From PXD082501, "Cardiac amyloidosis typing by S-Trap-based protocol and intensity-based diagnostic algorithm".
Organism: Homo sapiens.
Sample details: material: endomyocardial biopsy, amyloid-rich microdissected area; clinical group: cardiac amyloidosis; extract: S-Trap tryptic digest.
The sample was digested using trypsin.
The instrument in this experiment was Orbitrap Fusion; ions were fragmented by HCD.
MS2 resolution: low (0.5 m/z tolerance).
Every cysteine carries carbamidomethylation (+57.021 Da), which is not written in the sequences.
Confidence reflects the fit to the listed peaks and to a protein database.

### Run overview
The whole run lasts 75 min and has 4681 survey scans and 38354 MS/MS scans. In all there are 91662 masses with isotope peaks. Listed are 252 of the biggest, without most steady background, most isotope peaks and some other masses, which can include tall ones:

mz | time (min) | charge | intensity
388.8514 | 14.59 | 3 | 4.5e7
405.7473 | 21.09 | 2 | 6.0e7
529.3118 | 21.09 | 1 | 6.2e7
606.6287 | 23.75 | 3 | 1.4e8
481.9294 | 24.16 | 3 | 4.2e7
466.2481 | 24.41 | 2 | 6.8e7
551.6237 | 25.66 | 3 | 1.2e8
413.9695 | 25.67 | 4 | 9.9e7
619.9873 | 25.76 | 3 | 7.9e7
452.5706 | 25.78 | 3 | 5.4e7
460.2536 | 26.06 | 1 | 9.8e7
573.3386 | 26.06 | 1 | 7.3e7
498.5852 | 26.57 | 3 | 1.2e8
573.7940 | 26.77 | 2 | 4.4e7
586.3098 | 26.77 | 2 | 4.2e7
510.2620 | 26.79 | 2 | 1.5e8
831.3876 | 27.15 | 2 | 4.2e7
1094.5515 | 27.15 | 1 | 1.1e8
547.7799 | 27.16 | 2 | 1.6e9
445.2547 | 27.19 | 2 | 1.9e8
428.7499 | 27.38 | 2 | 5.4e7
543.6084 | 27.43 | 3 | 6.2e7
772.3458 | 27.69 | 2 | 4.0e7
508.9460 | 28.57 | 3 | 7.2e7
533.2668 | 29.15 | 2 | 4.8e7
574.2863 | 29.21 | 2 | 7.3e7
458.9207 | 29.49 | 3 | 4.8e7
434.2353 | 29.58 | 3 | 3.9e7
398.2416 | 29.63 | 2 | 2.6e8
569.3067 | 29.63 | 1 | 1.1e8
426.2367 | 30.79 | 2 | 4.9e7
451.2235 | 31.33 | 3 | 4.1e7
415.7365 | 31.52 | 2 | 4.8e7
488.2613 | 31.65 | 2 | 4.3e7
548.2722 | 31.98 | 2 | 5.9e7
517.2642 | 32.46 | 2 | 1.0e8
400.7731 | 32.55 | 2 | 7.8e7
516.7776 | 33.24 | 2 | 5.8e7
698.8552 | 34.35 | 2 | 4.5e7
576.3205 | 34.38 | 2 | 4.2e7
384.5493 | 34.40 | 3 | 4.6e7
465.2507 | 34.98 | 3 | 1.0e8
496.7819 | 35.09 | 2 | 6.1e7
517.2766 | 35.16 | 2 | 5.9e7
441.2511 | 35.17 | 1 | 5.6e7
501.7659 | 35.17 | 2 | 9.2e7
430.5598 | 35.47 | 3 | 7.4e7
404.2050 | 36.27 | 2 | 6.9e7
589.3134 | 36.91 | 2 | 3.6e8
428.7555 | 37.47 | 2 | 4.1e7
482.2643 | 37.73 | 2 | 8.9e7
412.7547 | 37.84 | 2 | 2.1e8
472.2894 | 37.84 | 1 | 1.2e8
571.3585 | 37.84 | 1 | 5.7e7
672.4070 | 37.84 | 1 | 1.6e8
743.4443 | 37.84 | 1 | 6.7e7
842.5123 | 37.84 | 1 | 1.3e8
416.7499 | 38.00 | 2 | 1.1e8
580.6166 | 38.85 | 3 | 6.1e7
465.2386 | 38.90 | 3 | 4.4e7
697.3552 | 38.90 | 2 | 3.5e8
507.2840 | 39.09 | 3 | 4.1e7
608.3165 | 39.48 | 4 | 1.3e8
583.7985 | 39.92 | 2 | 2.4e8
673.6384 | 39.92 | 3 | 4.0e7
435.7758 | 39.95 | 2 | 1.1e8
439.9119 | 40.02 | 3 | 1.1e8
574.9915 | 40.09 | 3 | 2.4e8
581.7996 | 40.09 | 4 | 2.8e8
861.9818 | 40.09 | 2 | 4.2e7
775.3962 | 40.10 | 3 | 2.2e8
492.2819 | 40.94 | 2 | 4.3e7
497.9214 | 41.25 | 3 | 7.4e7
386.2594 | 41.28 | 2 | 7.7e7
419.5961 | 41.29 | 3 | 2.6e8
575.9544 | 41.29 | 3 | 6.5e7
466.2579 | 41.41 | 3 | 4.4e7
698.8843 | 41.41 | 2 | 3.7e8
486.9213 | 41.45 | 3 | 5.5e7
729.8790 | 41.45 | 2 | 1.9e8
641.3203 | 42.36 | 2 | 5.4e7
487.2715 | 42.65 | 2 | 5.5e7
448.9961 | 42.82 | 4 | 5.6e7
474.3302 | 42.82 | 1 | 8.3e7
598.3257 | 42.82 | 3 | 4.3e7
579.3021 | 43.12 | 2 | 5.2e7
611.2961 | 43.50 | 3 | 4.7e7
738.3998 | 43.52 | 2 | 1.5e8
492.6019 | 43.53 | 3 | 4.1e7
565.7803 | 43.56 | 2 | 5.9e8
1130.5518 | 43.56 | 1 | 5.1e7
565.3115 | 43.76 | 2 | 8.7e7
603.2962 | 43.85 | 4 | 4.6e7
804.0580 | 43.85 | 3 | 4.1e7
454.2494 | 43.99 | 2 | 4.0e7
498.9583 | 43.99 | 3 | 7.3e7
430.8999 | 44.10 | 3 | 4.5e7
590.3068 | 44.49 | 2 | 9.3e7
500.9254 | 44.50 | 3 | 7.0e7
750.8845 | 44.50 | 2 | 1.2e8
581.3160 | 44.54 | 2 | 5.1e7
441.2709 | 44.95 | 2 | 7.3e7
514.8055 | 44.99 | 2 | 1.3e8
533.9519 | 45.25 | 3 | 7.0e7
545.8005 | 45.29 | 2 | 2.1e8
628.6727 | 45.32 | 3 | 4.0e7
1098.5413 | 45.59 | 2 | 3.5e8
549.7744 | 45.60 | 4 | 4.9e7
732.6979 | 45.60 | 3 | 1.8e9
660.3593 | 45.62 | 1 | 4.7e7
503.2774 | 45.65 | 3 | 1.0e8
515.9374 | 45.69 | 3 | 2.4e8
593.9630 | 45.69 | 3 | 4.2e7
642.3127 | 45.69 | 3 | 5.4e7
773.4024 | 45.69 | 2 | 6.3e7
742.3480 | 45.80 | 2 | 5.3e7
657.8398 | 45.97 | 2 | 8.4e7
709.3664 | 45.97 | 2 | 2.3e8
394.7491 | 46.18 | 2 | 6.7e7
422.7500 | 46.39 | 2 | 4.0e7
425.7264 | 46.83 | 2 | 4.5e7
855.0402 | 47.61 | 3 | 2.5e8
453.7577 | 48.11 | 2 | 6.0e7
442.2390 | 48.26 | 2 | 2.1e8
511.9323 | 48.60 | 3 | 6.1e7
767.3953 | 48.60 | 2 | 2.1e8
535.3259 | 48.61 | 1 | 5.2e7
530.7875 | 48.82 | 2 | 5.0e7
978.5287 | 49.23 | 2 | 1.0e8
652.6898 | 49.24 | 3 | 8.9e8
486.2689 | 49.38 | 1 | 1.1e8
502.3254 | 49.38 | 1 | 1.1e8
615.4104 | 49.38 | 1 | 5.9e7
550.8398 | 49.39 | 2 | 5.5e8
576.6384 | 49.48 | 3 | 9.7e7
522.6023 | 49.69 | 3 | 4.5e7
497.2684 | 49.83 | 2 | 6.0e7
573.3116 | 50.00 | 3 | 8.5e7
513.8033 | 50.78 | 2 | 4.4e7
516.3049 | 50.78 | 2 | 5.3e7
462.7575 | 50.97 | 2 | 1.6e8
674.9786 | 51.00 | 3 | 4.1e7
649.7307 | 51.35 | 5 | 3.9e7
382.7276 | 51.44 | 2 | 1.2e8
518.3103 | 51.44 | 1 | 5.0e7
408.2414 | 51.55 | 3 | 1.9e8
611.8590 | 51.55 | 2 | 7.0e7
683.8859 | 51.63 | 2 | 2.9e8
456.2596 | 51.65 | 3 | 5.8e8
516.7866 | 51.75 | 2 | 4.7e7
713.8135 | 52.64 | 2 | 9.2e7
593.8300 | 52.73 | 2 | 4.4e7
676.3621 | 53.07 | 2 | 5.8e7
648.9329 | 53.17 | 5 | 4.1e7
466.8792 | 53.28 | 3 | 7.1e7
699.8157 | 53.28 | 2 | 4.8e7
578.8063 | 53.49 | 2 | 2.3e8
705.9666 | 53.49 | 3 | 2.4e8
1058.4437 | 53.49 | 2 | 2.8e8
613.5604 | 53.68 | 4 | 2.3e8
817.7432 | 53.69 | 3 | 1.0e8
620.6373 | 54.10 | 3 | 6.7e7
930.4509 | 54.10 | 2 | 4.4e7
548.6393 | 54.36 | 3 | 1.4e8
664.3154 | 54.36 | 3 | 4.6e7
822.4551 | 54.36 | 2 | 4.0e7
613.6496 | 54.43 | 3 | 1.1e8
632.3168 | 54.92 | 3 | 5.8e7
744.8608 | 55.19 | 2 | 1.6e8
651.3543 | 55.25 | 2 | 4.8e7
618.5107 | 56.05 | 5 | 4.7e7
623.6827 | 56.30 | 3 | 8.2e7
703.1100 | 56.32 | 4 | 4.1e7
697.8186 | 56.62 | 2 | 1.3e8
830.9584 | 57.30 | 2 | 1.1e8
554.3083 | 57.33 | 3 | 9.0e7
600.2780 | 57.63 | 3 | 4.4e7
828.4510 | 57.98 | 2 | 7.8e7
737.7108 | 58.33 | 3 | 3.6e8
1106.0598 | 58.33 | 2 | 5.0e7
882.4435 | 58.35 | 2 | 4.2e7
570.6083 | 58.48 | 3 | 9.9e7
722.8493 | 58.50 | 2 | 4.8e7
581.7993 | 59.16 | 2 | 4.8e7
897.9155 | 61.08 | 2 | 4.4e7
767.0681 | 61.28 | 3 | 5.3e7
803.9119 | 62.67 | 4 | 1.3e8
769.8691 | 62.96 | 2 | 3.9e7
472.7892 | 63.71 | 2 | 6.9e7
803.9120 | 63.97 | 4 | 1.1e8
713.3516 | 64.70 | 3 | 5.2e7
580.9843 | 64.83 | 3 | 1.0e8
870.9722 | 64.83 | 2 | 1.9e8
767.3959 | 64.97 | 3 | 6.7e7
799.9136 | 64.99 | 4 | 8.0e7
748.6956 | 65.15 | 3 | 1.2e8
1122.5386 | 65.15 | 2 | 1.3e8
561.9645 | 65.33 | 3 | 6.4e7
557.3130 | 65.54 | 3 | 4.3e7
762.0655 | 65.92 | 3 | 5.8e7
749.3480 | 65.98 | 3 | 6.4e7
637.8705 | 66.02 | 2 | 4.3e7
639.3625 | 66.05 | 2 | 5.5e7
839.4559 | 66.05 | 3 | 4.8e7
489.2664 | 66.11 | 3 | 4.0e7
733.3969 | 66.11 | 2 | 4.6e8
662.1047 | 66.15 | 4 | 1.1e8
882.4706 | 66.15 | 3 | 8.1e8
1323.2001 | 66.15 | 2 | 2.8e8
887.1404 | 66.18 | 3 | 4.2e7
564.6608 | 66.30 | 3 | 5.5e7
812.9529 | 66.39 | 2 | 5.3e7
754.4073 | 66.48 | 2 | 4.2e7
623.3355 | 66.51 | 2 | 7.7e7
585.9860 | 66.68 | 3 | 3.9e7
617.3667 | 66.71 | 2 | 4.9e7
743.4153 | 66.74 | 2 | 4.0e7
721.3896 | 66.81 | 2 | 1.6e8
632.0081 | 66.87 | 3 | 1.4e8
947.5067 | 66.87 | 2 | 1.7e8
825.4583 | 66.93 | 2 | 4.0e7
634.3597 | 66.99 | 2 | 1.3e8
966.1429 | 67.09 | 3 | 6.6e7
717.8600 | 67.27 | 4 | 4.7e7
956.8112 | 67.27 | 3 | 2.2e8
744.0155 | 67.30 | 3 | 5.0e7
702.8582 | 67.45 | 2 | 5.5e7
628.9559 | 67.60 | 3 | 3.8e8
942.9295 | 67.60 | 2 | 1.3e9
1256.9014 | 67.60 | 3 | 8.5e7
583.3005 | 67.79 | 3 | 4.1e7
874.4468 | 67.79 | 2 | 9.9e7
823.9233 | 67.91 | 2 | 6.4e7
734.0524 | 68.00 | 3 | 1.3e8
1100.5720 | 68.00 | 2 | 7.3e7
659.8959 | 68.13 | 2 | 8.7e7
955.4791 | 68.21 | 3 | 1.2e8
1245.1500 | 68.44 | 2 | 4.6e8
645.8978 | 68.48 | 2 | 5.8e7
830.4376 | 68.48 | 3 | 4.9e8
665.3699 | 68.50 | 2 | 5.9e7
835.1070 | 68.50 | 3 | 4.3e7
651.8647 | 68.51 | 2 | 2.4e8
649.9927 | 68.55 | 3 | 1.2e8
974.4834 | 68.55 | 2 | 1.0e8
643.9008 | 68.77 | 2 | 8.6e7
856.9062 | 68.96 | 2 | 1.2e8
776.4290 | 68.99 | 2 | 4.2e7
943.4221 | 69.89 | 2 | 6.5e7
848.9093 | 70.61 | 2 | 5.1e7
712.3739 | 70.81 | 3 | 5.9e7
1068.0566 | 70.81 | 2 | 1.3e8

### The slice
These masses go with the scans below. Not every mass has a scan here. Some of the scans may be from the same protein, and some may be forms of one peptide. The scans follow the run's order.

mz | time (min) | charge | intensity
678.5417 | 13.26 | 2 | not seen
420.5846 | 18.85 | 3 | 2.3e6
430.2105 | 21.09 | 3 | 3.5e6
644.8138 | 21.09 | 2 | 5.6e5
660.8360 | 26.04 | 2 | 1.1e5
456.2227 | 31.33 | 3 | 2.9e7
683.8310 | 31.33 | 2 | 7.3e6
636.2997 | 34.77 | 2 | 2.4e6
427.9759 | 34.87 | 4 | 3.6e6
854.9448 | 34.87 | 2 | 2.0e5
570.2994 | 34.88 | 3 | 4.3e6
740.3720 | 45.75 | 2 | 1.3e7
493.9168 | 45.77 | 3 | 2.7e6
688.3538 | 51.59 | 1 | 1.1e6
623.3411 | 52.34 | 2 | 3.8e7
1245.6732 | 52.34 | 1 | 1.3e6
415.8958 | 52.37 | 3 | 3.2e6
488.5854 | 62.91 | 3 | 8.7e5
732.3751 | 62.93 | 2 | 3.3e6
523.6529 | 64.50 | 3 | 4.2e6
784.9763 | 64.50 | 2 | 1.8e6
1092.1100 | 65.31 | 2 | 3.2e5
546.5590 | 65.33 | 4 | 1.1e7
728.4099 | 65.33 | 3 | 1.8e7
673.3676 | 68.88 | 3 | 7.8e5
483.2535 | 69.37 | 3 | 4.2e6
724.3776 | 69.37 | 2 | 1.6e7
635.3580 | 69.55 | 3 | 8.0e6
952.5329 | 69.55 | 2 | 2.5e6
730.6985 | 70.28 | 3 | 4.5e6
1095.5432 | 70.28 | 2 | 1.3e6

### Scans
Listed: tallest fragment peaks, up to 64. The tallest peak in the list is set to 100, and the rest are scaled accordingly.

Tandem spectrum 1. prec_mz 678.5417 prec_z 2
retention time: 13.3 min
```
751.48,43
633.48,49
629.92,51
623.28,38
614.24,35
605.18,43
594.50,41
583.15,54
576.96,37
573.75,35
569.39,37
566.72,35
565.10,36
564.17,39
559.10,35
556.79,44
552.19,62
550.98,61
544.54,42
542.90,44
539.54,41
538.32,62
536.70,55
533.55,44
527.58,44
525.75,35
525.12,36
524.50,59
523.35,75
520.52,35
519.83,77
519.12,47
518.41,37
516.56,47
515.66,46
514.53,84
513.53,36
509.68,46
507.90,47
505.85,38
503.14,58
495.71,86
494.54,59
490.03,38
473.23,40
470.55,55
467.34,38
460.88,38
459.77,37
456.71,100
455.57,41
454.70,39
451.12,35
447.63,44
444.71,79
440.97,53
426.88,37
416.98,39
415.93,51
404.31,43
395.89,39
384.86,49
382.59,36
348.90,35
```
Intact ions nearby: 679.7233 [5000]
What each peak is: none made
Candidates, best first: no reliable match

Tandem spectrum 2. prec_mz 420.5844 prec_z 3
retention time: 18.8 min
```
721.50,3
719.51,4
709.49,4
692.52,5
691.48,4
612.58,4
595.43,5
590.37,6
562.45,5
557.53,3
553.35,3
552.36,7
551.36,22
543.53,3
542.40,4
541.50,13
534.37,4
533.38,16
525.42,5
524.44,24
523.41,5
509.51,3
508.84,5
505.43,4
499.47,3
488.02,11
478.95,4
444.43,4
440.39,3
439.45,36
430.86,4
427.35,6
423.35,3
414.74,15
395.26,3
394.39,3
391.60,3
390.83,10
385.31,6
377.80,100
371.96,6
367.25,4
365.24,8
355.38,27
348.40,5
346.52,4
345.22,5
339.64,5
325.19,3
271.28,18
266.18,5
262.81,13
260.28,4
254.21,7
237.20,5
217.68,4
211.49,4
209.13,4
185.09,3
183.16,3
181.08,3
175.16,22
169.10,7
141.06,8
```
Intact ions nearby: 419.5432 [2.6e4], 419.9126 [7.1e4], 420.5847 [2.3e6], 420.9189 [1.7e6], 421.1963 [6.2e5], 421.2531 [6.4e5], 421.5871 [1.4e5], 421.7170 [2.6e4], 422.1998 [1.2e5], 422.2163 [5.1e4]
What each peak is: [(175.16, "y1 +R"), (444.43, "y3 +IR"), (541.50, "y4 +P"), (271.28, "y4(2+)"), (612.58, "y5 +A"), (709.49, "y6 +P"), (390.83, "y7(2+) +A"), (439.45, "y8(2+) +P"), (377.80, "y10(3+) +PR"), (551.36, "b5"), (719.51, "b7 +PA"), (524.44, "y4-NH3"), (365.24, "b3-H2O"), (533.38, "b5-H2O"), (355.38, "y6(2+) or a3"), (414.74, "p-H2O(3+)"), (525.42, "y4-NH3 iso1"), (534.37, "b5-H2O iso1"), (542.40, "y4 iso1"), (552.36, "b5 iso1")]
Candidates, best first:
1. EPRPAPAPIRR 99%
From: Troponin I, cardiac muscle (TNNI3, P19429)

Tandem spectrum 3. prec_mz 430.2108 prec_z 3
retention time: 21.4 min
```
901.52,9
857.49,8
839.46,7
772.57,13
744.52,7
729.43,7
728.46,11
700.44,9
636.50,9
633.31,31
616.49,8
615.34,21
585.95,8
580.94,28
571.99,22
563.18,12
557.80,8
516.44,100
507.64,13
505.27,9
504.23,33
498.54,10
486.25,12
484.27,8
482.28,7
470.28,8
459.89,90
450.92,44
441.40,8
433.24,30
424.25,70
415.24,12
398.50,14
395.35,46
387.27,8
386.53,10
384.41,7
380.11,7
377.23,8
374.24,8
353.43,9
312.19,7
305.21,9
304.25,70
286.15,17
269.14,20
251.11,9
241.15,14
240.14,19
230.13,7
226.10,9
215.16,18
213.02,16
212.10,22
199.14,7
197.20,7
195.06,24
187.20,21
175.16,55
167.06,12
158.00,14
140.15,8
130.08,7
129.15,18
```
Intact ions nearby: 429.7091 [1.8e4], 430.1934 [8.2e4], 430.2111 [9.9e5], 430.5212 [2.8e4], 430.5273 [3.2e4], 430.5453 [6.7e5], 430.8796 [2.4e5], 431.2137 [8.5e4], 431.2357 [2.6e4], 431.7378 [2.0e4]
What each peak is: [(175.16, "y1 +R"), (304.25, "y2 +E"), (433.24, "y3 +E"), (504.23, "y4 +A"), (633.31, "y5 +E"), (395.35, "y6(2+) +R"), (459.89, "y7(2+) +E"), (516.44, "y8(2+) +L"), (580.94, "y9(2+) +E"), (557.80, "b9(2+)"), (286.15, "y2-H2O"), (415.24, "y3-H2O"), (486.25, "y4-H2O"), (615.34, "y5-H2O"), (450.92, "y7-H2O(2+)"), (571.99, "y9-H2O(2+)"), (240.14, "b2-H2O"), (482.28, "b4-H2O"), (384.41, "b6-H2O(2+)"), (839.46, "b7-NH3"), (484.27, "b8-H2O(2+)"), (230.13, "a2"), (424.25, "p-H2O(3+)"), (505.27, "y4 iso1"), (616.49, "y5-H2O iso1")]
Candidates, best first:
1. QELEREAEER 99%
From: Troponin I, cardiac muscle (TNNI3, P19429)

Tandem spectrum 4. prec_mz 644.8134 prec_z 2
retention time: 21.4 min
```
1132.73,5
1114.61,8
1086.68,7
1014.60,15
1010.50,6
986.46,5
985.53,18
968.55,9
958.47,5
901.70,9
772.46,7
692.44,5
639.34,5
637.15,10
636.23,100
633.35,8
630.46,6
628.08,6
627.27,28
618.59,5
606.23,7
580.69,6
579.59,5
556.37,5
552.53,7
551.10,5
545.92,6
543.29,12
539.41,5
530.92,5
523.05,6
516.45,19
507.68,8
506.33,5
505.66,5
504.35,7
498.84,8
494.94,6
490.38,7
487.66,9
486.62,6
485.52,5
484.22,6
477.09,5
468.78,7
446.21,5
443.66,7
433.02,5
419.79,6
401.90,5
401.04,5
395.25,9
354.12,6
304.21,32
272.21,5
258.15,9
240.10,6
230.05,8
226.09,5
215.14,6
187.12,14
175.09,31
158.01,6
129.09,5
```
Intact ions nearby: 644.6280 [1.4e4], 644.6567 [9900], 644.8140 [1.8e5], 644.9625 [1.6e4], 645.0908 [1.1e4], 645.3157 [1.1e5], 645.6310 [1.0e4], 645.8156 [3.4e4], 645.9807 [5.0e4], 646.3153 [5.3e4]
Same neutral mass as scan 3, in a different charge state and at about the same time. Recurring here: scan 3's y1, y2, y4, y5, y6(2+) and y8(2+).
What each peak is: [(175.09, "y1 +R"), (304.21, "y2 +E"), (504.35, "y4 +AE"), (633.35, "y5 +E"), (395.25, "y6(2+) +R"), (516.45, "y8(2+) +LE"), (258.15, "b2 +QE"), (985.53, "b8"), (1114.61, "b9 +E"), (772.46, "y6-NH3"), (1014.60, "y8-NH3"), (240.10, "b2-H2O"), (354.12, "b3-NH3"), (639.34, "b5-NH3"), (968.55, "b8-NH3"), (230.05, "a2"), (636.23, "p-H2O(2+)"), (986.46, "b8 iso1")]
Candidates, best first:
1. QELEREAEER 99%
From: Troponin I, cardiac muscle (TNNI3, P19429)

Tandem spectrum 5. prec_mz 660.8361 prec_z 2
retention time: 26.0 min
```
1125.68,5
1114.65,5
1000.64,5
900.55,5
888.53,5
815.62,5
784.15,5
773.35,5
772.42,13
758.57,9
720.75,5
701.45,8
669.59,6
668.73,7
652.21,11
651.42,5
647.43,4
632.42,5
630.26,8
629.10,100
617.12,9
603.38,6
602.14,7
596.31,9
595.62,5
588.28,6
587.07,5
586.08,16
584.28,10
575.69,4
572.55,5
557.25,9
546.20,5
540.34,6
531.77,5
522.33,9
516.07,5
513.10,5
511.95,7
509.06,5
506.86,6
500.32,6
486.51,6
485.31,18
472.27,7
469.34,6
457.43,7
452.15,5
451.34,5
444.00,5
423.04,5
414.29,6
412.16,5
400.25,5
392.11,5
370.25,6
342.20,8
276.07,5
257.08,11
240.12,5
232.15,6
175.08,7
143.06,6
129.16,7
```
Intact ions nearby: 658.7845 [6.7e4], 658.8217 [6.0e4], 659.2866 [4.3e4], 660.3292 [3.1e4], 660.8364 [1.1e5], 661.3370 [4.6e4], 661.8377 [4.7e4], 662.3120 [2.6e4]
What each peak is: [(175.08, "y1 +R"), (232.15, "y2 +G"), (652.21, "y6"), (257.08, "b2 +K(+14.02)N"), (370.25, "b3 +I"), (485.31, "b4 +D"), (240.12, "b2-NH3"), (651.42, "b6-H2O"), (342.20, "a3"), (486.51, "b4 iso1")]
Candidates, best first:
1. K(+14.02)NIDALSGM(+15.99)EGR 40%
From: Troponin I, cardiac muscle (TNNI3, P19429), if the peptide is right

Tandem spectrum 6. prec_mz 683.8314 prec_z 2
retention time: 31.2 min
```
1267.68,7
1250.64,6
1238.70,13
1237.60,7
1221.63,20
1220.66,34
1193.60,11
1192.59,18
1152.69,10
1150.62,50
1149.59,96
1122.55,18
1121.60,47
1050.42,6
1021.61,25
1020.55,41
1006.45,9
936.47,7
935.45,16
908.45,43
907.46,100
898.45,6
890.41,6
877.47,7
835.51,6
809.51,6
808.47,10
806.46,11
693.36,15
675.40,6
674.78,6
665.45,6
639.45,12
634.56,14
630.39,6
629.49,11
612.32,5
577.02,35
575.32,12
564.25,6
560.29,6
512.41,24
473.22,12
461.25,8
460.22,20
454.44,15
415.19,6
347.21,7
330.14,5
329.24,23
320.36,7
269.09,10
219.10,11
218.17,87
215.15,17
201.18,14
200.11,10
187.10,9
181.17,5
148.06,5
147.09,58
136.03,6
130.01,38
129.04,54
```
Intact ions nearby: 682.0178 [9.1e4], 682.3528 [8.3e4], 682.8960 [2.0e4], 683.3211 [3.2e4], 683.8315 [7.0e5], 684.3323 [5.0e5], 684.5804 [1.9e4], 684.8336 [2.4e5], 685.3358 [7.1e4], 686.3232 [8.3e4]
What each peak is: [(147.09, "y1 +K"), (218.17, "y2 +A"), (347.21, "y3 +E"), (460.22, "y4 +I"), (575.32, "y5 +D"), (512.41, "y8(2+) +ERY"), (1152.69, "y9 +E"), (577.02, "y9(2+)"), (1267.68, "y10 +D"), (634.56, "y10(2+)"), (215.15, "b2 +VD"), (473.22, "b4 +EE"), (629.49, "b5 +R"), (907.46, "b7 +YD"), (454.44, "b7(2+)"), (1020.55, "b8 +I"), (1149.59, "b9 +E"), (1220.66, "b10 +A"), (200.11, "y2-H2O"), (201.18, "y2-NH3"), (329.24, "y3-H2O"), (877.47, "y7-NH3"), (1006.45, "y8-NH3"), (1250.64, "y10-NH3"), (612.32, "b5-NH3"), (890.41, "b7-NH3"), (187.10, "a2"), (1192.59, "a10"), (674.78, "p-H2O(2+)"), (136.03, "imm. Y"), (461.25, "y4 iso1"), (908.45, "b7 iso1"), (1021.61, "b8 iso1"), (1150.62, "b9 iso1"), (1221.63, "b10 iso1")]
Candidates, best first:
1. VDEERYDIEAK 99%
From: Troponin I, cardiac muscle (TNNI3, P19429) (or a close relative)

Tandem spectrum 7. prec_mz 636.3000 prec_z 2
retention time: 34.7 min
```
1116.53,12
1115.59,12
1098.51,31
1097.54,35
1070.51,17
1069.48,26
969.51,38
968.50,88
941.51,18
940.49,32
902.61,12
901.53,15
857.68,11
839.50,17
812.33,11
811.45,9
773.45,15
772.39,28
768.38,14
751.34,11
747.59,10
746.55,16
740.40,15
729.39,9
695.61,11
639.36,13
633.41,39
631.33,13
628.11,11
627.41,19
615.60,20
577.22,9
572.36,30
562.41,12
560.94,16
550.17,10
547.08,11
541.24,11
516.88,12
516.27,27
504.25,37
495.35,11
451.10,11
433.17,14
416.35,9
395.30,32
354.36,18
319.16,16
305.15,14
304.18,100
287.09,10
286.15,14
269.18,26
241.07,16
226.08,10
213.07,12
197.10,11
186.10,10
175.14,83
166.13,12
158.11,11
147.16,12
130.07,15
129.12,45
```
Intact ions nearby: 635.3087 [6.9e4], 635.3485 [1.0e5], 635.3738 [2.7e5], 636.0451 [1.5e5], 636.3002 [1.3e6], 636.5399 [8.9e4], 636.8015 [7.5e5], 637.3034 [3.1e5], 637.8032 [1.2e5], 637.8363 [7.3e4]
Compared with scan 3, this peptide measures about 17.03 Da lighter. Shared peaks include that scan's y1, y2, y3, y4, y5, y6(2+) and y8(2+).
What each peak is: [(175.14, "y1 +R"), (304.18, "y2 +E"), (433.17, "y3 +E"), (504.25, "y4 +A"), (633.41, "y5 +E"), (395.30, "y6(2+) +R"), (516.27, "y8(2+) +LE"), (241.07, "b2 +(-17.03)-QE"), (354.36, "b3 +L"), (639.36, "b5 +ER"), (768.38, "b6 +E"), (839.50, "b7 +A"), (968.50, "b8 +E"), (1097.54, "b9 +E"), (158.11, "y1-NH3"), (772.39, "y6-NH3"), (751.34, "b6-NH3"), (213.07, "a2"), (740.40, "a6"), (811.45, "a7"), (627.41, "p-H2O(2+)"), (773.45, "y6-NH3 iso1"), (969.51, "b8 iso1"), (1098.51, "b9 iso1")]
Candidates, best first:
1. (-17.03)-QELEREAEER 99%
From: Troponin I, cardiac muscle (TNNI3, P19429)

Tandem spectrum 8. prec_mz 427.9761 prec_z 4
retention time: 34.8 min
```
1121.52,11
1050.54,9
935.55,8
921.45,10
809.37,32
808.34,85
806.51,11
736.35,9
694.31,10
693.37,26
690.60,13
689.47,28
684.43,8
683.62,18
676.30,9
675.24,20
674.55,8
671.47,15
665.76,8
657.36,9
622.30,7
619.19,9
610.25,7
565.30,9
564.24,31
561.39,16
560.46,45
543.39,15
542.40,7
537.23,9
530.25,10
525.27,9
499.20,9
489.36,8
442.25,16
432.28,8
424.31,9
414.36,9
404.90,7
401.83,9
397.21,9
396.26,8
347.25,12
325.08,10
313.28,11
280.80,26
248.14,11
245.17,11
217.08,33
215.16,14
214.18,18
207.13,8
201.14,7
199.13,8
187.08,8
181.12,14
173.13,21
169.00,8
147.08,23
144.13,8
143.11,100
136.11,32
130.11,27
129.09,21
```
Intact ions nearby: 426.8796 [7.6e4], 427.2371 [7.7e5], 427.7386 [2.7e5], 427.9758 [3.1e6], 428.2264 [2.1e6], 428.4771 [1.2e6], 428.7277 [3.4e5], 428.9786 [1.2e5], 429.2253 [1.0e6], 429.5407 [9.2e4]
Relative to scan 6, the neutral mass is about 342.23 Da heavier. The peaks in common include scan 6's y1. Moved by the same mass, divided by the ion's charge: that scan's y2 to 560.46 (y5 here), y3 to 689.47 (y6 here), y8(2+) to 683.62 (y11(2+) here).
What each peak is: [(147.08, "y1 +K"), (248.14, "y2 +T"), (347.25, "y3 +V"), (489.36, "y4 +K(+14.02)"), (560.46, "y5 +A"), (280.80, "y5(2+)"), (689.47, "y6 +E"), (401.83, "y7(2+) +I"), (619.19, "y10(2+) +RYD"), (683.62, "y11(2+) +E"), (499.20, "y12(3+) +E"), (130.11, "y1-NH3"), (542.40, "y5-H2O"), (543.39, "y5-NH3"), (671.47, "y6-H2O"), (674.55, "y11-H2O(2+)"), (187.08, "a2"), (136.11, "imm. Y"), (561.39, "y5 iso1"), (690.60, "y6 iso1")]
Candidates, best first:
1. VDEERYDIEAK(+14.02)VTK 85%
From: Troponin I, cardiac muscle (TNNI3, P19429)

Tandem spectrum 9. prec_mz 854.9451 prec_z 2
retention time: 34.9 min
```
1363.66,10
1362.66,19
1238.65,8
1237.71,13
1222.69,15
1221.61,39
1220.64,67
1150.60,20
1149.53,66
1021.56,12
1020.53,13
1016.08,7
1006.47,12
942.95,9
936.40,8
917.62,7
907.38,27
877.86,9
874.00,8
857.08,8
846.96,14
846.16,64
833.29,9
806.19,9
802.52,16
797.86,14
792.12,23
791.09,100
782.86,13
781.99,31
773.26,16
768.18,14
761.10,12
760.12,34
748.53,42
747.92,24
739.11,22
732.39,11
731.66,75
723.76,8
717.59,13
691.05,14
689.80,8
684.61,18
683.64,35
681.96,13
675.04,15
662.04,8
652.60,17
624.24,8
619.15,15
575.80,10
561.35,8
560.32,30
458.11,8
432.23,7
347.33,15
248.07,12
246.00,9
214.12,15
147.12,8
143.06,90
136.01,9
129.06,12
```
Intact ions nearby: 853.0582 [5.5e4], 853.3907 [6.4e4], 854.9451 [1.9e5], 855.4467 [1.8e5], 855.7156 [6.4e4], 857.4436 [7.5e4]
The same neutral mass as scan 8, in a different charge state and at about the same time. The peaks in common include scan 8's y1, y2, y3, y5, y10(2+) and y11(2+).
What each peak is: [(147.12, "y1 +K"), (248.07, "y2 +T"), (347.33, "y3 +V"), (560.32, "y5 +AK(+14.02)"), (802.52, "y7 +IE"), (917.62, "y8 +D"), (619.15, "y10(2+) +RY"), (683.64, "y11(2+) +E"), (747.92, "y12(2+) +E"), (907.38, "b7"), (1020.53, "b8 +I"), (1149.53, "b9 +E"), (1220.64, "b10 +A"), (1362.66, "b11 +K(+14.02)"), (681.96, "b11(2+)"), (731.66, "b12(2+) +V"), (781.99, "b13(2+) +T"), (129.06, "y1-H2O"), (846.16, "p-H2O(2+)"), (136.01, "imm. Y"), (561.35, "y5 iso1"), (1150.60, "b9 iso1"), (1221.61, "b10 iso1"), (1363.66, "b11 iso1")]
Candidates, best first:
1. VDEERYDIEAK(+14.02)VTK 90%
From: Troponin I, cardiac muscle (TNNI3, P19429)

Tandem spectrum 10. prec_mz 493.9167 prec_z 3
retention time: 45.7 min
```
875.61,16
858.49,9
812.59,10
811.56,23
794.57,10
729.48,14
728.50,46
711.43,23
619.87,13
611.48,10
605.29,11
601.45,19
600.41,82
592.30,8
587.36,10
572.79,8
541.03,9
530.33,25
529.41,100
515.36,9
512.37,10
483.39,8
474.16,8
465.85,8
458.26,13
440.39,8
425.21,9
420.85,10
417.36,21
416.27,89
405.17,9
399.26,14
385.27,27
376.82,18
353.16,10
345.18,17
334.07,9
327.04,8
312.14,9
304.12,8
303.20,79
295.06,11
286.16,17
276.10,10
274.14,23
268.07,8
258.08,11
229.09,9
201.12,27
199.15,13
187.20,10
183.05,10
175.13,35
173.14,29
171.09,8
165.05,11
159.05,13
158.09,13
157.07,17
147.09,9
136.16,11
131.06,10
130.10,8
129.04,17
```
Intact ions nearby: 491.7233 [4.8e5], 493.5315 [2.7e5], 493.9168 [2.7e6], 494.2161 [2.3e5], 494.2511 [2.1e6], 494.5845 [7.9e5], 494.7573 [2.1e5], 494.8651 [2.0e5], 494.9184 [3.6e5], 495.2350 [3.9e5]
What each peak is: [(175.13, "y1 +R"), (303.20, "y3 +GA"), (416.27, "y4 +L"), (529.41, "y5 +L"), (600.41, "y6 +A"), (728.50, "y7 +Q"), (875.61, "y8 +M(+15.99)"), (201.12, "b2 +IS"), (458.26, "b5 +ADA"), (605.29, "b6 +M(+15.99)"), (376.82, "b7(2+) +M(+15.99)"), (286.16, "y3-NH3"), (399.26, "y4-NH3"), (858.49, "y8-NH3"), (173.14, "a2"), (417.36, "y4 iso1"), (530.33, "y5 iso1"), (601.45, "y6 iso1"), (729.48, "y7 iso1")]
Candidates, best first:
1. ISADAM(+15.99)M(+15.99)QALLGAR 99%
From: Troponin I, cardiac muscle (TNNI3, P19429)

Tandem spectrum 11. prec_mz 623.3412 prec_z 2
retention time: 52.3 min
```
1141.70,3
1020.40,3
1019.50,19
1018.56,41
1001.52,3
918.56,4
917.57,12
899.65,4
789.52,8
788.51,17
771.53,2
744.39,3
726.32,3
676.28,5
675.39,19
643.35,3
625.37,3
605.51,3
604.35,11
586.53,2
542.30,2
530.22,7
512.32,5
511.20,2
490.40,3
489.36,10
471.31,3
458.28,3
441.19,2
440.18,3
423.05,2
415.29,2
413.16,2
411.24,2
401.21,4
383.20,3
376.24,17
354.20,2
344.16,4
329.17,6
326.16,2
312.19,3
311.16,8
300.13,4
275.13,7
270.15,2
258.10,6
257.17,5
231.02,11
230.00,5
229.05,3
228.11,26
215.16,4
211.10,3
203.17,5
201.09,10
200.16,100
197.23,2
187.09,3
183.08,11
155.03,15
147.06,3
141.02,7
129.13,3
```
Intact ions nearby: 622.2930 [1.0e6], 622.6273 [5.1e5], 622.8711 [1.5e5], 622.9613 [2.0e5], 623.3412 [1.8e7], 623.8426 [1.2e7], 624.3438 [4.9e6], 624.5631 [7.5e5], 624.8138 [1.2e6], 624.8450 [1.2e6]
What each peak is: [(147.06, "y1 +K"), (275.13, "y2 +Q"), (376.24, "y3 +T"), (489.36, "y4 +L"), (604.35, "y5 +D"), (675.39, "y6 +A"), (788.51, "y7 +I"), (917.57, "y8 +E"), (1018.56, "y9 +T"), (228.11, "b2 +NI"), (329.17, "b3 +T"), (458.28, "b4 +E"), (129.13, "y1-H2O"), (257.17, "y2-H2O"), (258.10, "y2-NH3"), (471.31, "y4-H2O"), (771.53, "y7-NH3"), (1001.52, "y9-NH3"), (211.10, "b2-NH3"), (311.16, "b3-H2O"), (440.18, "b4-H2O"), (625.37, "b6-NH3"), (200.16, "a2"), (490.40, "y4 iso1"), (605.51, "y5 iso1"), (676.28, "y6 iso1"), (789.52, "y7 iso1"), (918.56, "y8 iso1"), (1019.50, "y9 iso1")]
Candidates, best first:
1. NITEIADLTQK 99%
From: Troponin I, cardiac muscle (TNNI3, P19429)

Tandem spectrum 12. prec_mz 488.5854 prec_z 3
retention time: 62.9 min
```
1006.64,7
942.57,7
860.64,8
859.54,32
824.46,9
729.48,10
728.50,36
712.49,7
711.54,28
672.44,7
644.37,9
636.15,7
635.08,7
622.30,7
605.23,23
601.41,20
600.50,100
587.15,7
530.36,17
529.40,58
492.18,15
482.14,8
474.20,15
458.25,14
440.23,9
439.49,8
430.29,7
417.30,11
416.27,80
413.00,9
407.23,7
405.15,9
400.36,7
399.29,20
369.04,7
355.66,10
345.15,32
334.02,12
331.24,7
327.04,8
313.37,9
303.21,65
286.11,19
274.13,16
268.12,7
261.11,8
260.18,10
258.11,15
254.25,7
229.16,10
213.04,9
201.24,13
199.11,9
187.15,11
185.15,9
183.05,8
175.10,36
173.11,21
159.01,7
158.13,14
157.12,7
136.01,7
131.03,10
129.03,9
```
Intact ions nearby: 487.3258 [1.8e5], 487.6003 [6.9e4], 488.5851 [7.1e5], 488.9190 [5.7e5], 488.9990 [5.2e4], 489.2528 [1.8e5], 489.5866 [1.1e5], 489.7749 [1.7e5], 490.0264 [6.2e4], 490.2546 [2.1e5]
Compared with scan 10, this peptide measures about 15.99 Da lighter. The peaks in common include that scan's b5, b6, y1, y3, y4, y5, y6 and y7. Moved by the same mass: that scan's y8 to 859.54.
What each peak is: [(175.10, "y1 +R"), (303.21, "y3 +GA"), (416.27, "y4 +L"), (529.40, "y5 +L"), (600.50, "y6 +A"), (728.50, "y7 +Q"), (859.54, "y8 +M"), (1006.64, "y9 +M(+15.99)"), (201.24, "b2 +IS"), (458.25, "b5 +ADA"), (605.23, "b6 +M(+15.99)"), (157.12, "y1-H2O"), (158.13, "y1-NH3"), (229.16, "y2-NH3"), (286.11, "y3-NH3"), (399.29, "y4-NH3"), (254.25, "b3-H2O"), (440.23, "b5-H2O"), (173.11, "a2"), (400.36, "y4-NH3 iso1"), (417.30, "y4 iso1"), (530.36, "y5 iso1"), (601.41, "y6 iso1"), (729.48, "y7 iso1"), (860.64, "y8 iso1")]
Candidates, best first:
1. ISADAM(+15.99)MQALLGAR 98%
From: Troponin I, cardiac muscle (TNNI3, P19429)

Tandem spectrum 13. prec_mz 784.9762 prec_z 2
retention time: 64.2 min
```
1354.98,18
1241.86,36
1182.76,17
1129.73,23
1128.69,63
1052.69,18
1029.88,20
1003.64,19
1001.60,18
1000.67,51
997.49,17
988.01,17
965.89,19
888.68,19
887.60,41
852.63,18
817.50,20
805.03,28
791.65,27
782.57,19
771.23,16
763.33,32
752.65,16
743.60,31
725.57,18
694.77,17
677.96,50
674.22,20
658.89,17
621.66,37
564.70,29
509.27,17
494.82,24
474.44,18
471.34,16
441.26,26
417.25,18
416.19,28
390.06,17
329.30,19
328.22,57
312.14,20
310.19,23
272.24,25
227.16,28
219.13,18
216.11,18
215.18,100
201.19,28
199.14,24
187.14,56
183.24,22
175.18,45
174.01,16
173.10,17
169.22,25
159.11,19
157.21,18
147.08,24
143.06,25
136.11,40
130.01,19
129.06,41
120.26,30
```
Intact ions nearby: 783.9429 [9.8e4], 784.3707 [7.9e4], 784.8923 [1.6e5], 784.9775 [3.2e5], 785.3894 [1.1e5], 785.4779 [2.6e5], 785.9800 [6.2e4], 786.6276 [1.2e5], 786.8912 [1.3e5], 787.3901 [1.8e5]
What each peak is: [(175.18, "y1 +R"), (417.25, "y3 +LE"), (887.60, "y7"), (1000.67, "y8 +I"), (1128.69, "y9 +Q"), (1241.86, "y10 +L"), (621.66, "y10(2+)"), (1354.98, "y11 +L"), (677.96, "y11(2+)"), (215.18, "b2 +TL"), (328.22, "b3 +L"), (441.26, "b4 +L"), (157.21, "y1-H2O"), (310.19, "b3-H2O"), (187.14, "a2"), (725.57, "a7 or y12-H2O(2+)"), (888.68, "y7 iso1"), (1001.60, "y8 iso1"), (1129.73, "y9 iso1")]
Candidates, best first:
1. TLLLQIAK(+14.02)QELER 85%
From: Troponin I, cardiac muscle (TNNI3, P19429)

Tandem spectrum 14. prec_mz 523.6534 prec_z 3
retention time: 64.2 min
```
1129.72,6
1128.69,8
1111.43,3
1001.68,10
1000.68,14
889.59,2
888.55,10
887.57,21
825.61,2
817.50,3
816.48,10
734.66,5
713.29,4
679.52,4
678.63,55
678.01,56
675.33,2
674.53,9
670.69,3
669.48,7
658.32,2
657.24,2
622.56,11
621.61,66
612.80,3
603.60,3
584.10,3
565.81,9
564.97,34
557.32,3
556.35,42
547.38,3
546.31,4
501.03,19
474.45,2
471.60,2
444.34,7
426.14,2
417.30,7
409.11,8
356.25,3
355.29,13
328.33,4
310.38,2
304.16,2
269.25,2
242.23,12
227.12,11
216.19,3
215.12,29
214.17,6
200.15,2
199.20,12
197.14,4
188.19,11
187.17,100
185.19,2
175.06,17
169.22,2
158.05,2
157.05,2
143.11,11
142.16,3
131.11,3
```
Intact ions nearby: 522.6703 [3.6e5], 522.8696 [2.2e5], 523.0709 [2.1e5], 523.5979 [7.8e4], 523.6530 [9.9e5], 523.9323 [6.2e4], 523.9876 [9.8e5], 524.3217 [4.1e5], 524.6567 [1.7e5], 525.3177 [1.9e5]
Same neutral mass as scan 13, in a different charge state and at about the same time. Recurring here: that scan's b3, y1, y3, y7, y8, y9, y10(2+) and y11(2+).
What each peak is: [(175.06, "y1 +R"), (304.16, "y2 +E"), (417.30, "y3 +L"), (546.31, "y4 +E"), (674.53, "y5 +Q"), (816.48, "y6 +K(+14.02)"), (887.57, "y7 +A"), (444.34, "y7(2+)"), (1000.68, "y8 +I"), (501.03, "y8(2+)"), (1128.69, "y9 +Q"), (564.97, "y9(2+)"), (621.61, "y10(2+) +L"), (678.01, "y11(2+) +L"), (734.66, "y12(2+) +L"), (215.12, "b2 +TL"), (328.33, "b3 +L"), (157.05, "y1-H2O"), (197.14, "b2-H2O"), (187.17, "a2"), (817.50, "y6 iso1"), (888.55, "y7 iso1"), (1001.68, "y8 iso1"), (1129.72, "y9 iso1")]
Candidates, best first:
1. TLLLQIAK(+14.02)QELER 90%
From: Troponin I, cardiac muscle (TNNI3, P19429)

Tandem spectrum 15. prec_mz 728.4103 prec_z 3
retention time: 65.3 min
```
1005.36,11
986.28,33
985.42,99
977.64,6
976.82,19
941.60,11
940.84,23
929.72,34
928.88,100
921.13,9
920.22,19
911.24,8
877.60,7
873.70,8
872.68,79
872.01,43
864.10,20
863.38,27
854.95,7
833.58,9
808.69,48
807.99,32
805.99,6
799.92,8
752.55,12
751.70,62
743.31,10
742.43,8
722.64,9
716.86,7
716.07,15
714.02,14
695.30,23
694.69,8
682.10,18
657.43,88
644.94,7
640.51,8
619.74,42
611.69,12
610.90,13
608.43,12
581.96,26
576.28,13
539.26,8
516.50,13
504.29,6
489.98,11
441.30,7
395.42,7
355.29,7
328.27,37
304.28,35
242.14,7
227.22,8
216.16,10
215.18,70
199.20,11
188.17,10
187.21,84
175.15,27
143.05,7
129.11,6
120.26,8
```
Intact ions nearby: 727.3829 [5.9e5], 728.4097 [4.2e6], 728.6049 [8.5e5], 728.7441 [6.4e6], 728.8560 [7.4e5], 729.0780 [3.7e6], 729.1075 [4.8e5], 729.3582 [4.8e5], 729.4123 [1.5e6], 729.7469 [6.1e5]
Compared with scan 14, this peptide measures about 614.27 Da heavier. The peaks in common include scan 14's b2, b3, y1 and y2. Shifted by that mass, divided by the ion's charge: that scan's y7(2+) to 751.70 (y12(2+) here), y8(2+) to 807.99 (y13(2+) here), y9(2+) to 872.01 (y14(2+) here), y10(2+) to 928.88 (y15(2+) here), y11(2+) to 985.42 (y16(2+) here).
What each peak is: [(175.15, "y1 +R"), (304.28, "y2 +E"), (504.29, "y4 +AE"), (395.42, "y6(2+) +RE"), (516.50, "y8(2+) +LE"), (644.94, "y10(2+) +QE"), (716.07, "y11(2+) +K(+14.02)"), (751.70, "y12(2+) +A"), (807.99, "y13(2+) +I"), (539.26, "y13(3+)"), (872.01, "y14(2+) +Q"), (581.96, "y14(3+)"), (928.88, "y15(2+) +L"), (619.74, "y15(3+)"), (985.42, "y16(2+) +L"), (657.43, "y16(3+)"), (215.18, "b2 +TL"), (328.27, "b3 +L"), (441.30, "b4 +L"), (940.84, "b16(2+)"), (1005.36, "b17(2+) +E"), (742.43, "y12-H2O(2+)"), (877.60, "b8-H2O"), (187.21, "a2"), (722.64, "p-H2O(3+)")]
Candidates, best first:
1. TLLLQIAK(+14.02)QELEREAEER 80%
2. TLLLQIAKQE(+14.02)LEREAEER 5%
Localization is not certain.
From: Troponin I, cardiac muscle (TNNI3, P19429)

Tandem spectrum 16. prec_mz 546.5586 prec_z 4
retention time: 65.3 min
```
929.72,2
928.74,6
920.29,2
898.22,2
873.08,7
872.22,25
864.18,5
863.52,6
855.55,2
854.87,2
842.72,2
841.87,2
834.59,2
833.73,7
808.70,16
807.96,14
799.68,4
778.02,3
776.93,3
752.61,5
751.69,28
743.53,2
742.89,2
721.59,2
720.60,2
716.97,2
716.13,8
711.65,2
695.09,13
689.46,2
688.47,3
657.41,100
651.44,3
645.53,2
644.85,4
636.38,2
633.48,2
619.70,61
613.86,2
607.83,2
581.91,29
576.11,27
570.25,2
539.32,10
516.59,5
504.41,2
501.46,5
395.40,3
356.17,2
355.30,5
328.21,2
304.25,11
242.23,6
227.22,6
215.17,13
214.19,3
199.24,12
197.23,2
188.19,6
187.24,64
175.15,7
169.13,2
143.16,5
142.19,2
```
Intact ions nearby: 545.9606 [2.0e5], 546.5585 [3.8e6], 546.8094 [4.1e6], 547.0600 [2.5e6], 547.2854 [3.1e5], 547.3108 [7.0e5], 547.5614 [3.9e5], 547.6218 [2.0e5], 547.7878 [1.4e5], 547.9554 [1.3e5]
Compared with scan 14, this peptide measures about 614.27 Da heavier. Recurring here: that scan's b2, y1 and y2. Moved by the same mass, divided by the ion's charge: that scan's y7(2+) to 751.69 (y12(2+) here), y8(2+) to 807.96 (y13(2+) here), y9(2+) to 872.22 (y14(2+) here), y10(2+) to 928.74 (y15(2+) here).
What each peak is: [(175.15, "y1 +R"), (304.25, "y2 +E"), (395.40, "y6(2+)"), (644.85, "y10(2+)"), (716.13, "y11(2+) +K(+14.02)"), (751.69, "y12(2+) +A"), (807.96, "y13(2+) +I"), (539.32, "y13(3+)"), (872.22, "y14(2+) +Q"), (581.91, "y14(3+)"), (928.74, "y15(2+) +L"), (619.70, "y15(3+)"), (657.41, "y16(3+) +L"), (695.09, "y17(3+) +L"), (215.17, "b2 +TL"), (187.24, "a2")]
Candidates, best first:
1. TLLLQIAK(+14.02)QELEREAEER 85%
From: Troponin I, cardiac muscle (TNNI3, P19429)

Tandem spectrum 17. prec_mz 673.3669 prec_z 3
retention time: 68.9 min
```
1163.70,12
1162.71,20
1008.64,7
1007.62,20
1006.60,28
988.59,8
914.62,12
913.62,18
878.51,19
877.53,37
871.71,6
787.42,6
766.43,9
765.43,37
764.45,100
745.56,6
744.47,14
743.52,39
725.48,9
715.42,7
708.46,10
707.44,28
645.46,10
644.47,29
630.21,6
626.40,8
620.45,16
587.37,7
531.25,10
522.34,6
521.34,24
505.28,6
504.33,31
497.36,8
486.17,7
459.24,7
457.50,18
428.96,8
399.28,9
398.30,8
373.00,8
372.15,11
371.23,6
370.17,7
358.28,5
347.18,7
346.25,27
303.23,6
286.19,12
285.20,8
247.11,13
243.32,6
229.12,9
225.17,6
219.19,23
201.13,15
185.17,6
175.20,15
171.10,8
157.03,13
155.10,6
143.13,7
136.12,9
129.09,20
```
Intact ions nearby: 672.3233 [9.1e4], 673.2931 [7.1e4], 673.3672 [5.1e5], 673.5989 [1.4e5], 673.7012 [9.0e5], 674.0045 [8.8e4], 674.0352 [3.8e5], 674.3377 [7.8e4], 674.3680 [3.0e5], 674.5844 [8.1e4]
What each peak is: [(175.20, "y1 +R"), (303.23, "y2 +Q"), (521.34, "y3 +W(+31.99)"), (620.45, "y4 +V"), (707.44, "y5 +S"), (764.45, "y6 +G"), (877.53, "y7 +L"), (1006.60, "y8 +E"), (1162.71, "y10 +GV"), (247.11, "b2 +M(+15.99)V"), (346.25, "b3 +V"), (459.24, "b4 +I"), (587.37, "b6 +GA"), (644.47, "b7 +G"), (743.52, "b8 +V"), (428.96, "b9(2+) +I"), (913.62, "b10 +G"), (457.50, "b10(2+)"), (286.19, "y2-NH3"), (988.59, "y8-H2O"), (229.12, "b2-H2O"), (626.40, "b7-H2O"), (725.48, "b8-H2O"), (219.19, "a2"), (522.34, "y3 iso1"), (645.46, "b7 iso1"), (708.46, "y5 iso1"), (744.47, "b8 iso1"), (765.43, "y6 iso1"), (878.51, "y7 iso1"), (914.62, "b10 iso1"), (1007.62, "y8 iso1"), (1163.70, "y10 iso1")]
Candidates, best first:
1. M(+15.99)VVIGAGVIGVELGSVW(+31.99)QR 90%
From: Dihydrolipoyl dehydrogenase, mitochondrial (DLD, P09622)

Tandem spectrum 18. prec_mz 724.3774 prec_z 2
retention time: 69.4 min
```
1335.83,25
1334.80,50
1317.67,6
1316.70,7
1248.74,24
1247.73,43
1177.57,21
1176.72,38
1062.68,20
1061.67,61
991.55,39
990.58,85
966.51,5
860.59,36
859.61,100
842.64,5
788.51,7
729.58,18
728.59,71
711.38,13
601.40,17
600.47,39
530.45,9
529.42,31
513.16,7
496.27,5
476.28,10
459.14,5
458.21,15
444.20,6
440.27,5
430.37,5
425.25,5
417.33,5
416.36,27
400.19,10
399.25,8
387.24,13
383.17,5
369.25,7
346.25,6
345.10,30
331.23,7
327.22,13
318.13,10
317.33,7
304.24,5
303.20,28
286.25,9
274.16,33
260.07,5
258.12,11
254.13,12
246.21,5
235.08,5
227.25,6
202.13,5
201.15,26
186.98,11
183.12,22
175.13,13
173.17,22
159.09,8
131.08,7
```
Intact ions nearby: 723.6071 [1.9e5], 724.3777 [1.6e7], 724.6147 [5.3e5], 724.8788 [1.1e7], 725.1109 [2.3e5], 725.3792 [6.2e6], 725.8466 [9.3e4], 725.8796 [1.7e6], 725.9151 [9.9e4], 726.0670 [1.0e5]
Relative to scan 12, the neutral mass is about 15.99 Da lighter. The peaks in common include scan 12's b5, y1, y3, y4, y5, y6, y7 and y8. Shifted by that mass: scan 12's y9 to 990.58.
What each peak is: [(175.13, "y1 +R"), (246.21, "y2 +A"), (303.20, "y3 +G"), (416.36, "y4 +L"), (529.42, "y5 +L"), (600.47, "y6 +A"), (728.59, "y7 +Q"), (859.61, "y8 +M"), (990.58, "y9 +M"), (1061.67, "y10 +A"), (1176.72, "y11 +D"), (1247.73, "y12 +A"), (1334.80, "y13 +S"), (201.15, "b2 +IS"), (387.24, "b4 +AD"), (458.21, "b5 +A"), (286.25, "y3-NH3"), (399.25, "y4-NH3"), (842.64, "y8-NH3"), (1316.70, "y13-H2O"), (183.12, "b2-H2O"), (254.13, "b3-H2O"), (369.25, "b4-H2O"), (440.27, "b5-H2O"), (173.17, "a2"), (417.33, "y4 iso1"), (459.14, "b5 iso1"), (530.45, "y5 iso1"), (601.40, "y6 iso1"), (729.58, "y7 iso1"), (860.59, "y8 iso1"), (991.55, "y9 iso1"), (1062.68, "y10 iso1"), (1177.57, "y11 iso1"), (1248.74, "y12 iso1"), (1335.83, "y13 iso1")]
Candidates, best first:
1. ISADAMMQALLGAR 99%
From: Troponin I, cardiac muscle (TNNI3, P19429)

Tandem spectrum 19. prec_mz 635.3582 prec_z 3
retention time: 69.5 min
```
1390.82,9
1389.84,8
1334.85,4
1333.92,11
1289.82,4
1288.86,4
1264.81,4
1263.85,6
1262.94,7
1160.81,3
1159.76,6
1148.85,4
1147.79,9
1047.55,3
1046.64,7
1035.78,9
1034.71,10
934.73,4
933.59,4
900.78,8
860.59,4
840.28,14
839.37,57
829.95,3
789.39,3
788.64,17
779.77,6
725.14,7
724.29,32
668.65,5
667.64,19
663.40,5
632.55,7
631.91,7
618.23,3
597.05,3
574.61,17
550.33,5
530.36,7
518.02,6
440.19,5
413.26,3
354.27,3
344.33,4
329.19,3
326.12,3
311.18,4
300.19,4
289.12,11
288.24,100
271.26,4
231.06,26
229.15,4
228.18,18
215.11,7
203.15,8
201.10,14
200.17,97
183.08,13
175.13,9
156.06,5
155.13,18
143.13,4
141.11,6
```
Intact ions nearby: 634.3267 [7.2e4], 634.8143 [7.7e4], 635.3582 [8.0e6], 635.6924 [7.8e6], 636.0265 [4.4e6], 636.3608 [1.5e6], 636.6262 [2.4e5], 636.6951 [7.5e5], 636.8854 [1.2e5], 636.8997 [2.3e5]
Compared with scan 11, this peptide measures about 658.38 Da heavier. The peaks in common include scan 11's b2 and b3. Shifted by that mass: scan 11's y2 to 933.59 (y7 here), y3 to 1034.71 (y8 here), y4 to 1147.79 (y9 here), y6 to 1333.92 (y11 here).
What each peak is: [(175.13, "y1 +R"), (288.24, "y2 +L"), (663.40, "y5 +IFD"), (933.59, "y7 +QK(+14.02)"), (1034.71, "y8 +T"), (518.02, "y8(2+)"), (1147.79, "y9 +L"), (574.61, "y9(2+)"), (631.91, "y10(2+) +D"), (1333.92, "y11 +A"), (667.64, "y11(2+)"), (724.29, "y12(2+) +I"), (788.64, "y13(2+) +E"), (839.37, "y14(2+) +T"), (228.18, "b2 +NI"), (329.19, "b3 +T"), (271.26, "y2-NH3"), (311.18, "b3-H2O"), (440.19, "b4-H2O"), (200.17, "a2"), (1148.85, "y9 iso1"), (1334.85, "y11 iso1")]
Candidates, best first:
1. NITEIADLTQK(+14.02)IFDLR 85%
From: Troponin I, cardiac muscle (TNNI3, P19429)

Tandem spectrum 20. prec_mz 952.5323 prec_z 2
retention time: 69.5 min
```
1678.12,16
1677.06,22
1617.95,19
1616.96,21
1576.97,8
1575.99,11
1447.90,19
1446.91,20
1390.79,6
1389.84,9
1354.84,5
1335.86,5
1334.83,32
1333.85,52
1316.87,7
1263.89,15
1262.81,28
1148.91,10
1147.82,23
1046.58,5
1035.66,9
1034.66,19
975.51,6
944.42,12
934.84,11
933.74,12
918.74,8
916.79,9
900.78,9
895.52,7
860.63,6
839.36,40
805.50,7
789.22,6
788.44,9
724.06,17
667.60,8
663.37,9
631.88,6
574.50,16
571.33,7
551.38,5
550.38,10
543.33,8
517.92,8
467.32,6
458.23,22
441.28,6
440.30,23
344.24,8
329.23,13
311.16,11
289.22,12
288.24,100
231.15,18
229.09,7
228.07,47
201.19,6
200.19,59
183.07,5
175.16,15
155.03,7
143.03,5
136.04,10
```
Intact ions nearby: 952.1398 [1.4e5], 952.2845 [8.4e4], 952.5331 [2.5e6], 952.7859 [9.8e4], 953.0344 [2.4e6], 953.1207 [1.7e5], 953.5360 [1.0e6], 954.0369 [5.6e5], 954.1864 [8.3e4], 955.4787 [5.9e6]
Same neutral mass as scan 19, at another charge and at about the same time. Recurring here: scan 19's y8(2+), y9, y9(2+), y10(2+), y11, y11(2+), y12(2+) and y14(2+).
What each peak is: [(175.16, "y1 +R"), (288.24, "y2 +L"), (550.38, "y4 +FD"), (663.37, "y5 +I"), (805.50, "y6 +K(+14.02)"), (933.74, "y7 +Q"), (1034.66, "y8 +T"), (517.92, "y8(2+)"), (1147.82, "y9 +L"), (574.50, "y9(2+)"), (1262.81, "y10 +D"), (631.88, "y10(2+)"), (1333.85, "y11 +A"), (667.60, "y11(2+)"), (1446.91, "y12 +I"), (724.06, "y12(2+)"), (1575.99, "y13 +E"), (1677.06, "y14 +T"), (839.36, "y14(2+)"), (895.52, "y15(2+) +I"), (228.07, "b2 +NI"), (329.23, "b3 +T"), (458.23, "b4 +E"), (571.33, "b5 +I"), (1354.84, "b12"), (1616.96, "b14 +FD"), (1316.87, "y11-NH3"), (311.16, "b3-H2O"), (440.30, "b4-H2O"), (200.19, "a2"), (543.33, "a5"), (788.44, "y13(2+) or y6-NH3"), (944.42, "p-NH3(2+)"), (1035.66, "y8 iso1"), (1148.91, "y9 iso1"), (1263.89, "y10 iso1"), (1334.83, "y11 iso1"), (1447.90, "y12 iso1"), (1576.97, "y13 iso1"), (1617.95, "b14 iso1"), (1678.12, "y14 iso1")]
Candidates, best first:
1. NITEIADLTQK(+14.02)IFDLR 90%
From: Troponin I, cardiac muscle (TNNI3, P19429)

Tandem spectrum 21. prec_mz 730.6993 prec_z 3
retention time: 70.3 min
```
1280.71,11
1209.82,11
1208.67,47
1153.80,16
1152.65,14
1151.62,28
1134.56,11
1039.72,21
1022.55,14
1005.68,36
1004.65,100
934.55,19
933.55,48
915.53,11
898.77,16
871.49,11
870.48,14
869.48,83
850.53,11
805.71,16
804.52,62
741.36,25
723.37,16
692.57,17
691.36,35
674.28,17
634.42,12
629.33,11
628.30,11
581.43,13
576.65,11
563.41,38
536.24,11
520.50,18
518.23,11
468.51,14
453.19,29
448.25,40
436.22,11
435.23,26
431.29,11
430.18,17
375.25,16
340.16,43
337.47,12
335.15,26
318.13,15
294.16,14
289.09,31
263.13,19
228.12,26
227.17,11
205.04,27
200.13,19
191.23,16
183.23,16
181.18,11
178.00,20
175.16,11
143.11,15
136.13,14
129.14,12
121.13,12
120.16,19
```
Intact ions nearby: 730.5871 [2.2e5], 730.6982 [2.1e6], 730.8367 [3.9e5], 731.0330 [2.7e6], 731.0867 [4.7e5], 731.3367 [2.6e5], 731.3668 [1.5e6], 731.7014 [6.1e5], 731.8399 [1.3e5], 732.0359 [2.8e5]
What each peak is: [(175.16, "y1 +R"), (335.15, "y2 +C"), (448.25, "y3 +L"), (563.41, "y4 +D"), (691.36, "y5 +Q"), (804.52, "y6 +L"), (933.55, "y7 +E"), (1004.65, "y8 +A"), (1151.62, "y9 +F"), (576.65, "y9(2+)"), (1208.67, "y10 +G"), (289.09, "b2 +CQ"), (628.30, "b5 +PLE"), (741.36, "b6 +L"), (869.48, "b8 +AG"), (1039.72, "b10 +LG"), (520.50, "b10(2+)"), (629.33, "b12(2+) +FA"), (318.13, "y2-NH3"), (674.28, "y5-NH3"), (915.53, "y7-H2O"), (723.37, "b6-H2O"), (120.16, "imm. F"), (805.71, "y6 iso1"), (870.48, "b8 iso1"), (934.55, "y7 iso1"), (1005.68, "y8 iso1"), (1152.65, "y9 iso1"), (1209.82, "y10 iso1")]
Candidates, best first:
1. CQPLELAGLGFAELQDLCR 99%
From: Troponin I, cardiac muscle (TNNI3, P19429)

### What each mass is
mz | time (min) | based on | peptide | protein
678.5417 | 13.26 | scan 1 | not assigned | -
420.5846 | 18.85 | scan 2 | EPRPAPAPIRR | TNNI3
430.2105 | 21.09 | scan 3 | QELEREAEER | TNNI3
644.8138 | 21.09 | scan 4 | QELEREAEER | TNNI3
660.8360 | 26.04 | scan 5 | K(+14.02)NIDALSGM(+15.99)EGR (only a guess) | TNNI3, if the peptide is right
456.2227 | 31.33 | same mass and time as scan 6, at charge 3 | VDEERYDIEAK | TNNI3 (or a close relative)
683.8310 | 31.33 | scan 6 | VDEERYDIEAK | TNNI3 (or a close relative)
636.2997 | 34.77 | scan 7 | (-17.03)-QELEREAEER | TNNI3
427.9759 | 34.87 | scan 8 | VDEERYDIEAK(+14.02)VTK | TNNI3
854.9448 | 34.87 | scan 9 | VDEERYDIEAK(+14.02)VTK | TNNI3
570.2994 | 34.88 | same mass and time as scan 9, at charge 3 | VDEERYDIEAK(+14.02)VTK | TNNI3
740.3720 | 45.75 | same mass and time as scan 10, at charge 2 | ISADAM(+15.99)M(+15.99)QALLGAR | TNNI3
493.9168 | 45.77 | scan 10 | ISADAM(+15.99)M(+15.99)QALLGAR | TNNI3
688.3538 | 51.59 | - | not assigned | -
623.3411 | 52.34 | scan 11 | NITEIADLTQK | TNNI3
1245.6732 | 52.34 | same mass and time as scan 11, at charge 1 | NITEIADLTQK | TNNI3
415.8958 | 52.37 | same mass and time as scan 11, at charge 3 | NITEIADLTQK | TNNI3
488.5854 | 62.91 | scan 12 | ISADAM(+15.99)MQALLGAR | TNNI3
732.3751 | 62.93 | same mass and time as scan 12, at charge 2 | ISADAM(+15.99)MQALLGAR | TNNI3
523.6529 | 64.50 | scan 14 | TLLLQIAK(+14.02)QELER | TNNI3
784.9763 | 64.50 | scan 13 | TLLLQIAK(+14.02)QELER | TNNI3
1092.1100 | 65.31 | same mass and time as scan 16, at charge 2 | TLLLQIAK(+14.02)QELEREAEER | TNNI3
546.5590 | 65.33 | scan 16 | TLLLQIAK(+14.02)QELEREAEER | TNNI3
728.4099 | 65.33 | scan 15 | TLLLQIAK(+14.02)QELEREAEER (site uncertain) | TNNI3
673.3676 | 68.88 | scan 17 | M(+15.99)VVIGAGVIGVELGSVW(+31.99)QR | DLD
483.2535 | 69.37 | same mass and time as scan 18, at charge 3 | ISADAMMQALLGAR | TNNI3
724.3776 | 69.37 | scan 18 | ISADAMMQALLGAR | TNNI3
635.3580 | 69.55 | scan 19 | NITEIADLTQK(+14.02)IFDLR | TNNI3
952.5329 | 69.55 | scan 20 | NITEIADLTQK(+14.02)IFDLR | TNNI3
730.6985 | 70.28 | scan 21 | CQPLELAGLGFAELQDLCR | TNNI3
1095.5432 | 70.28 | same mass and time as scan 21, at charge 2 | CQPLELAGLGFAELQDLCR | TNNI3

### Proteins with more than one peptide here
- Scans 2, 3, 4, 6, 7, 8, 9, 10, 11, 12, 13, 14, 15, 16, 18, 19, 20 and 21: 10 peptides of Troponin I, cardiac muscle (TNNI3, P19429). These scans cover residues 11-21, 51-68, 80-98, 107-136 and 149-162 of its 210 residues. 1 of the peptides could also come from a close relative. Scan 5 may belong here too.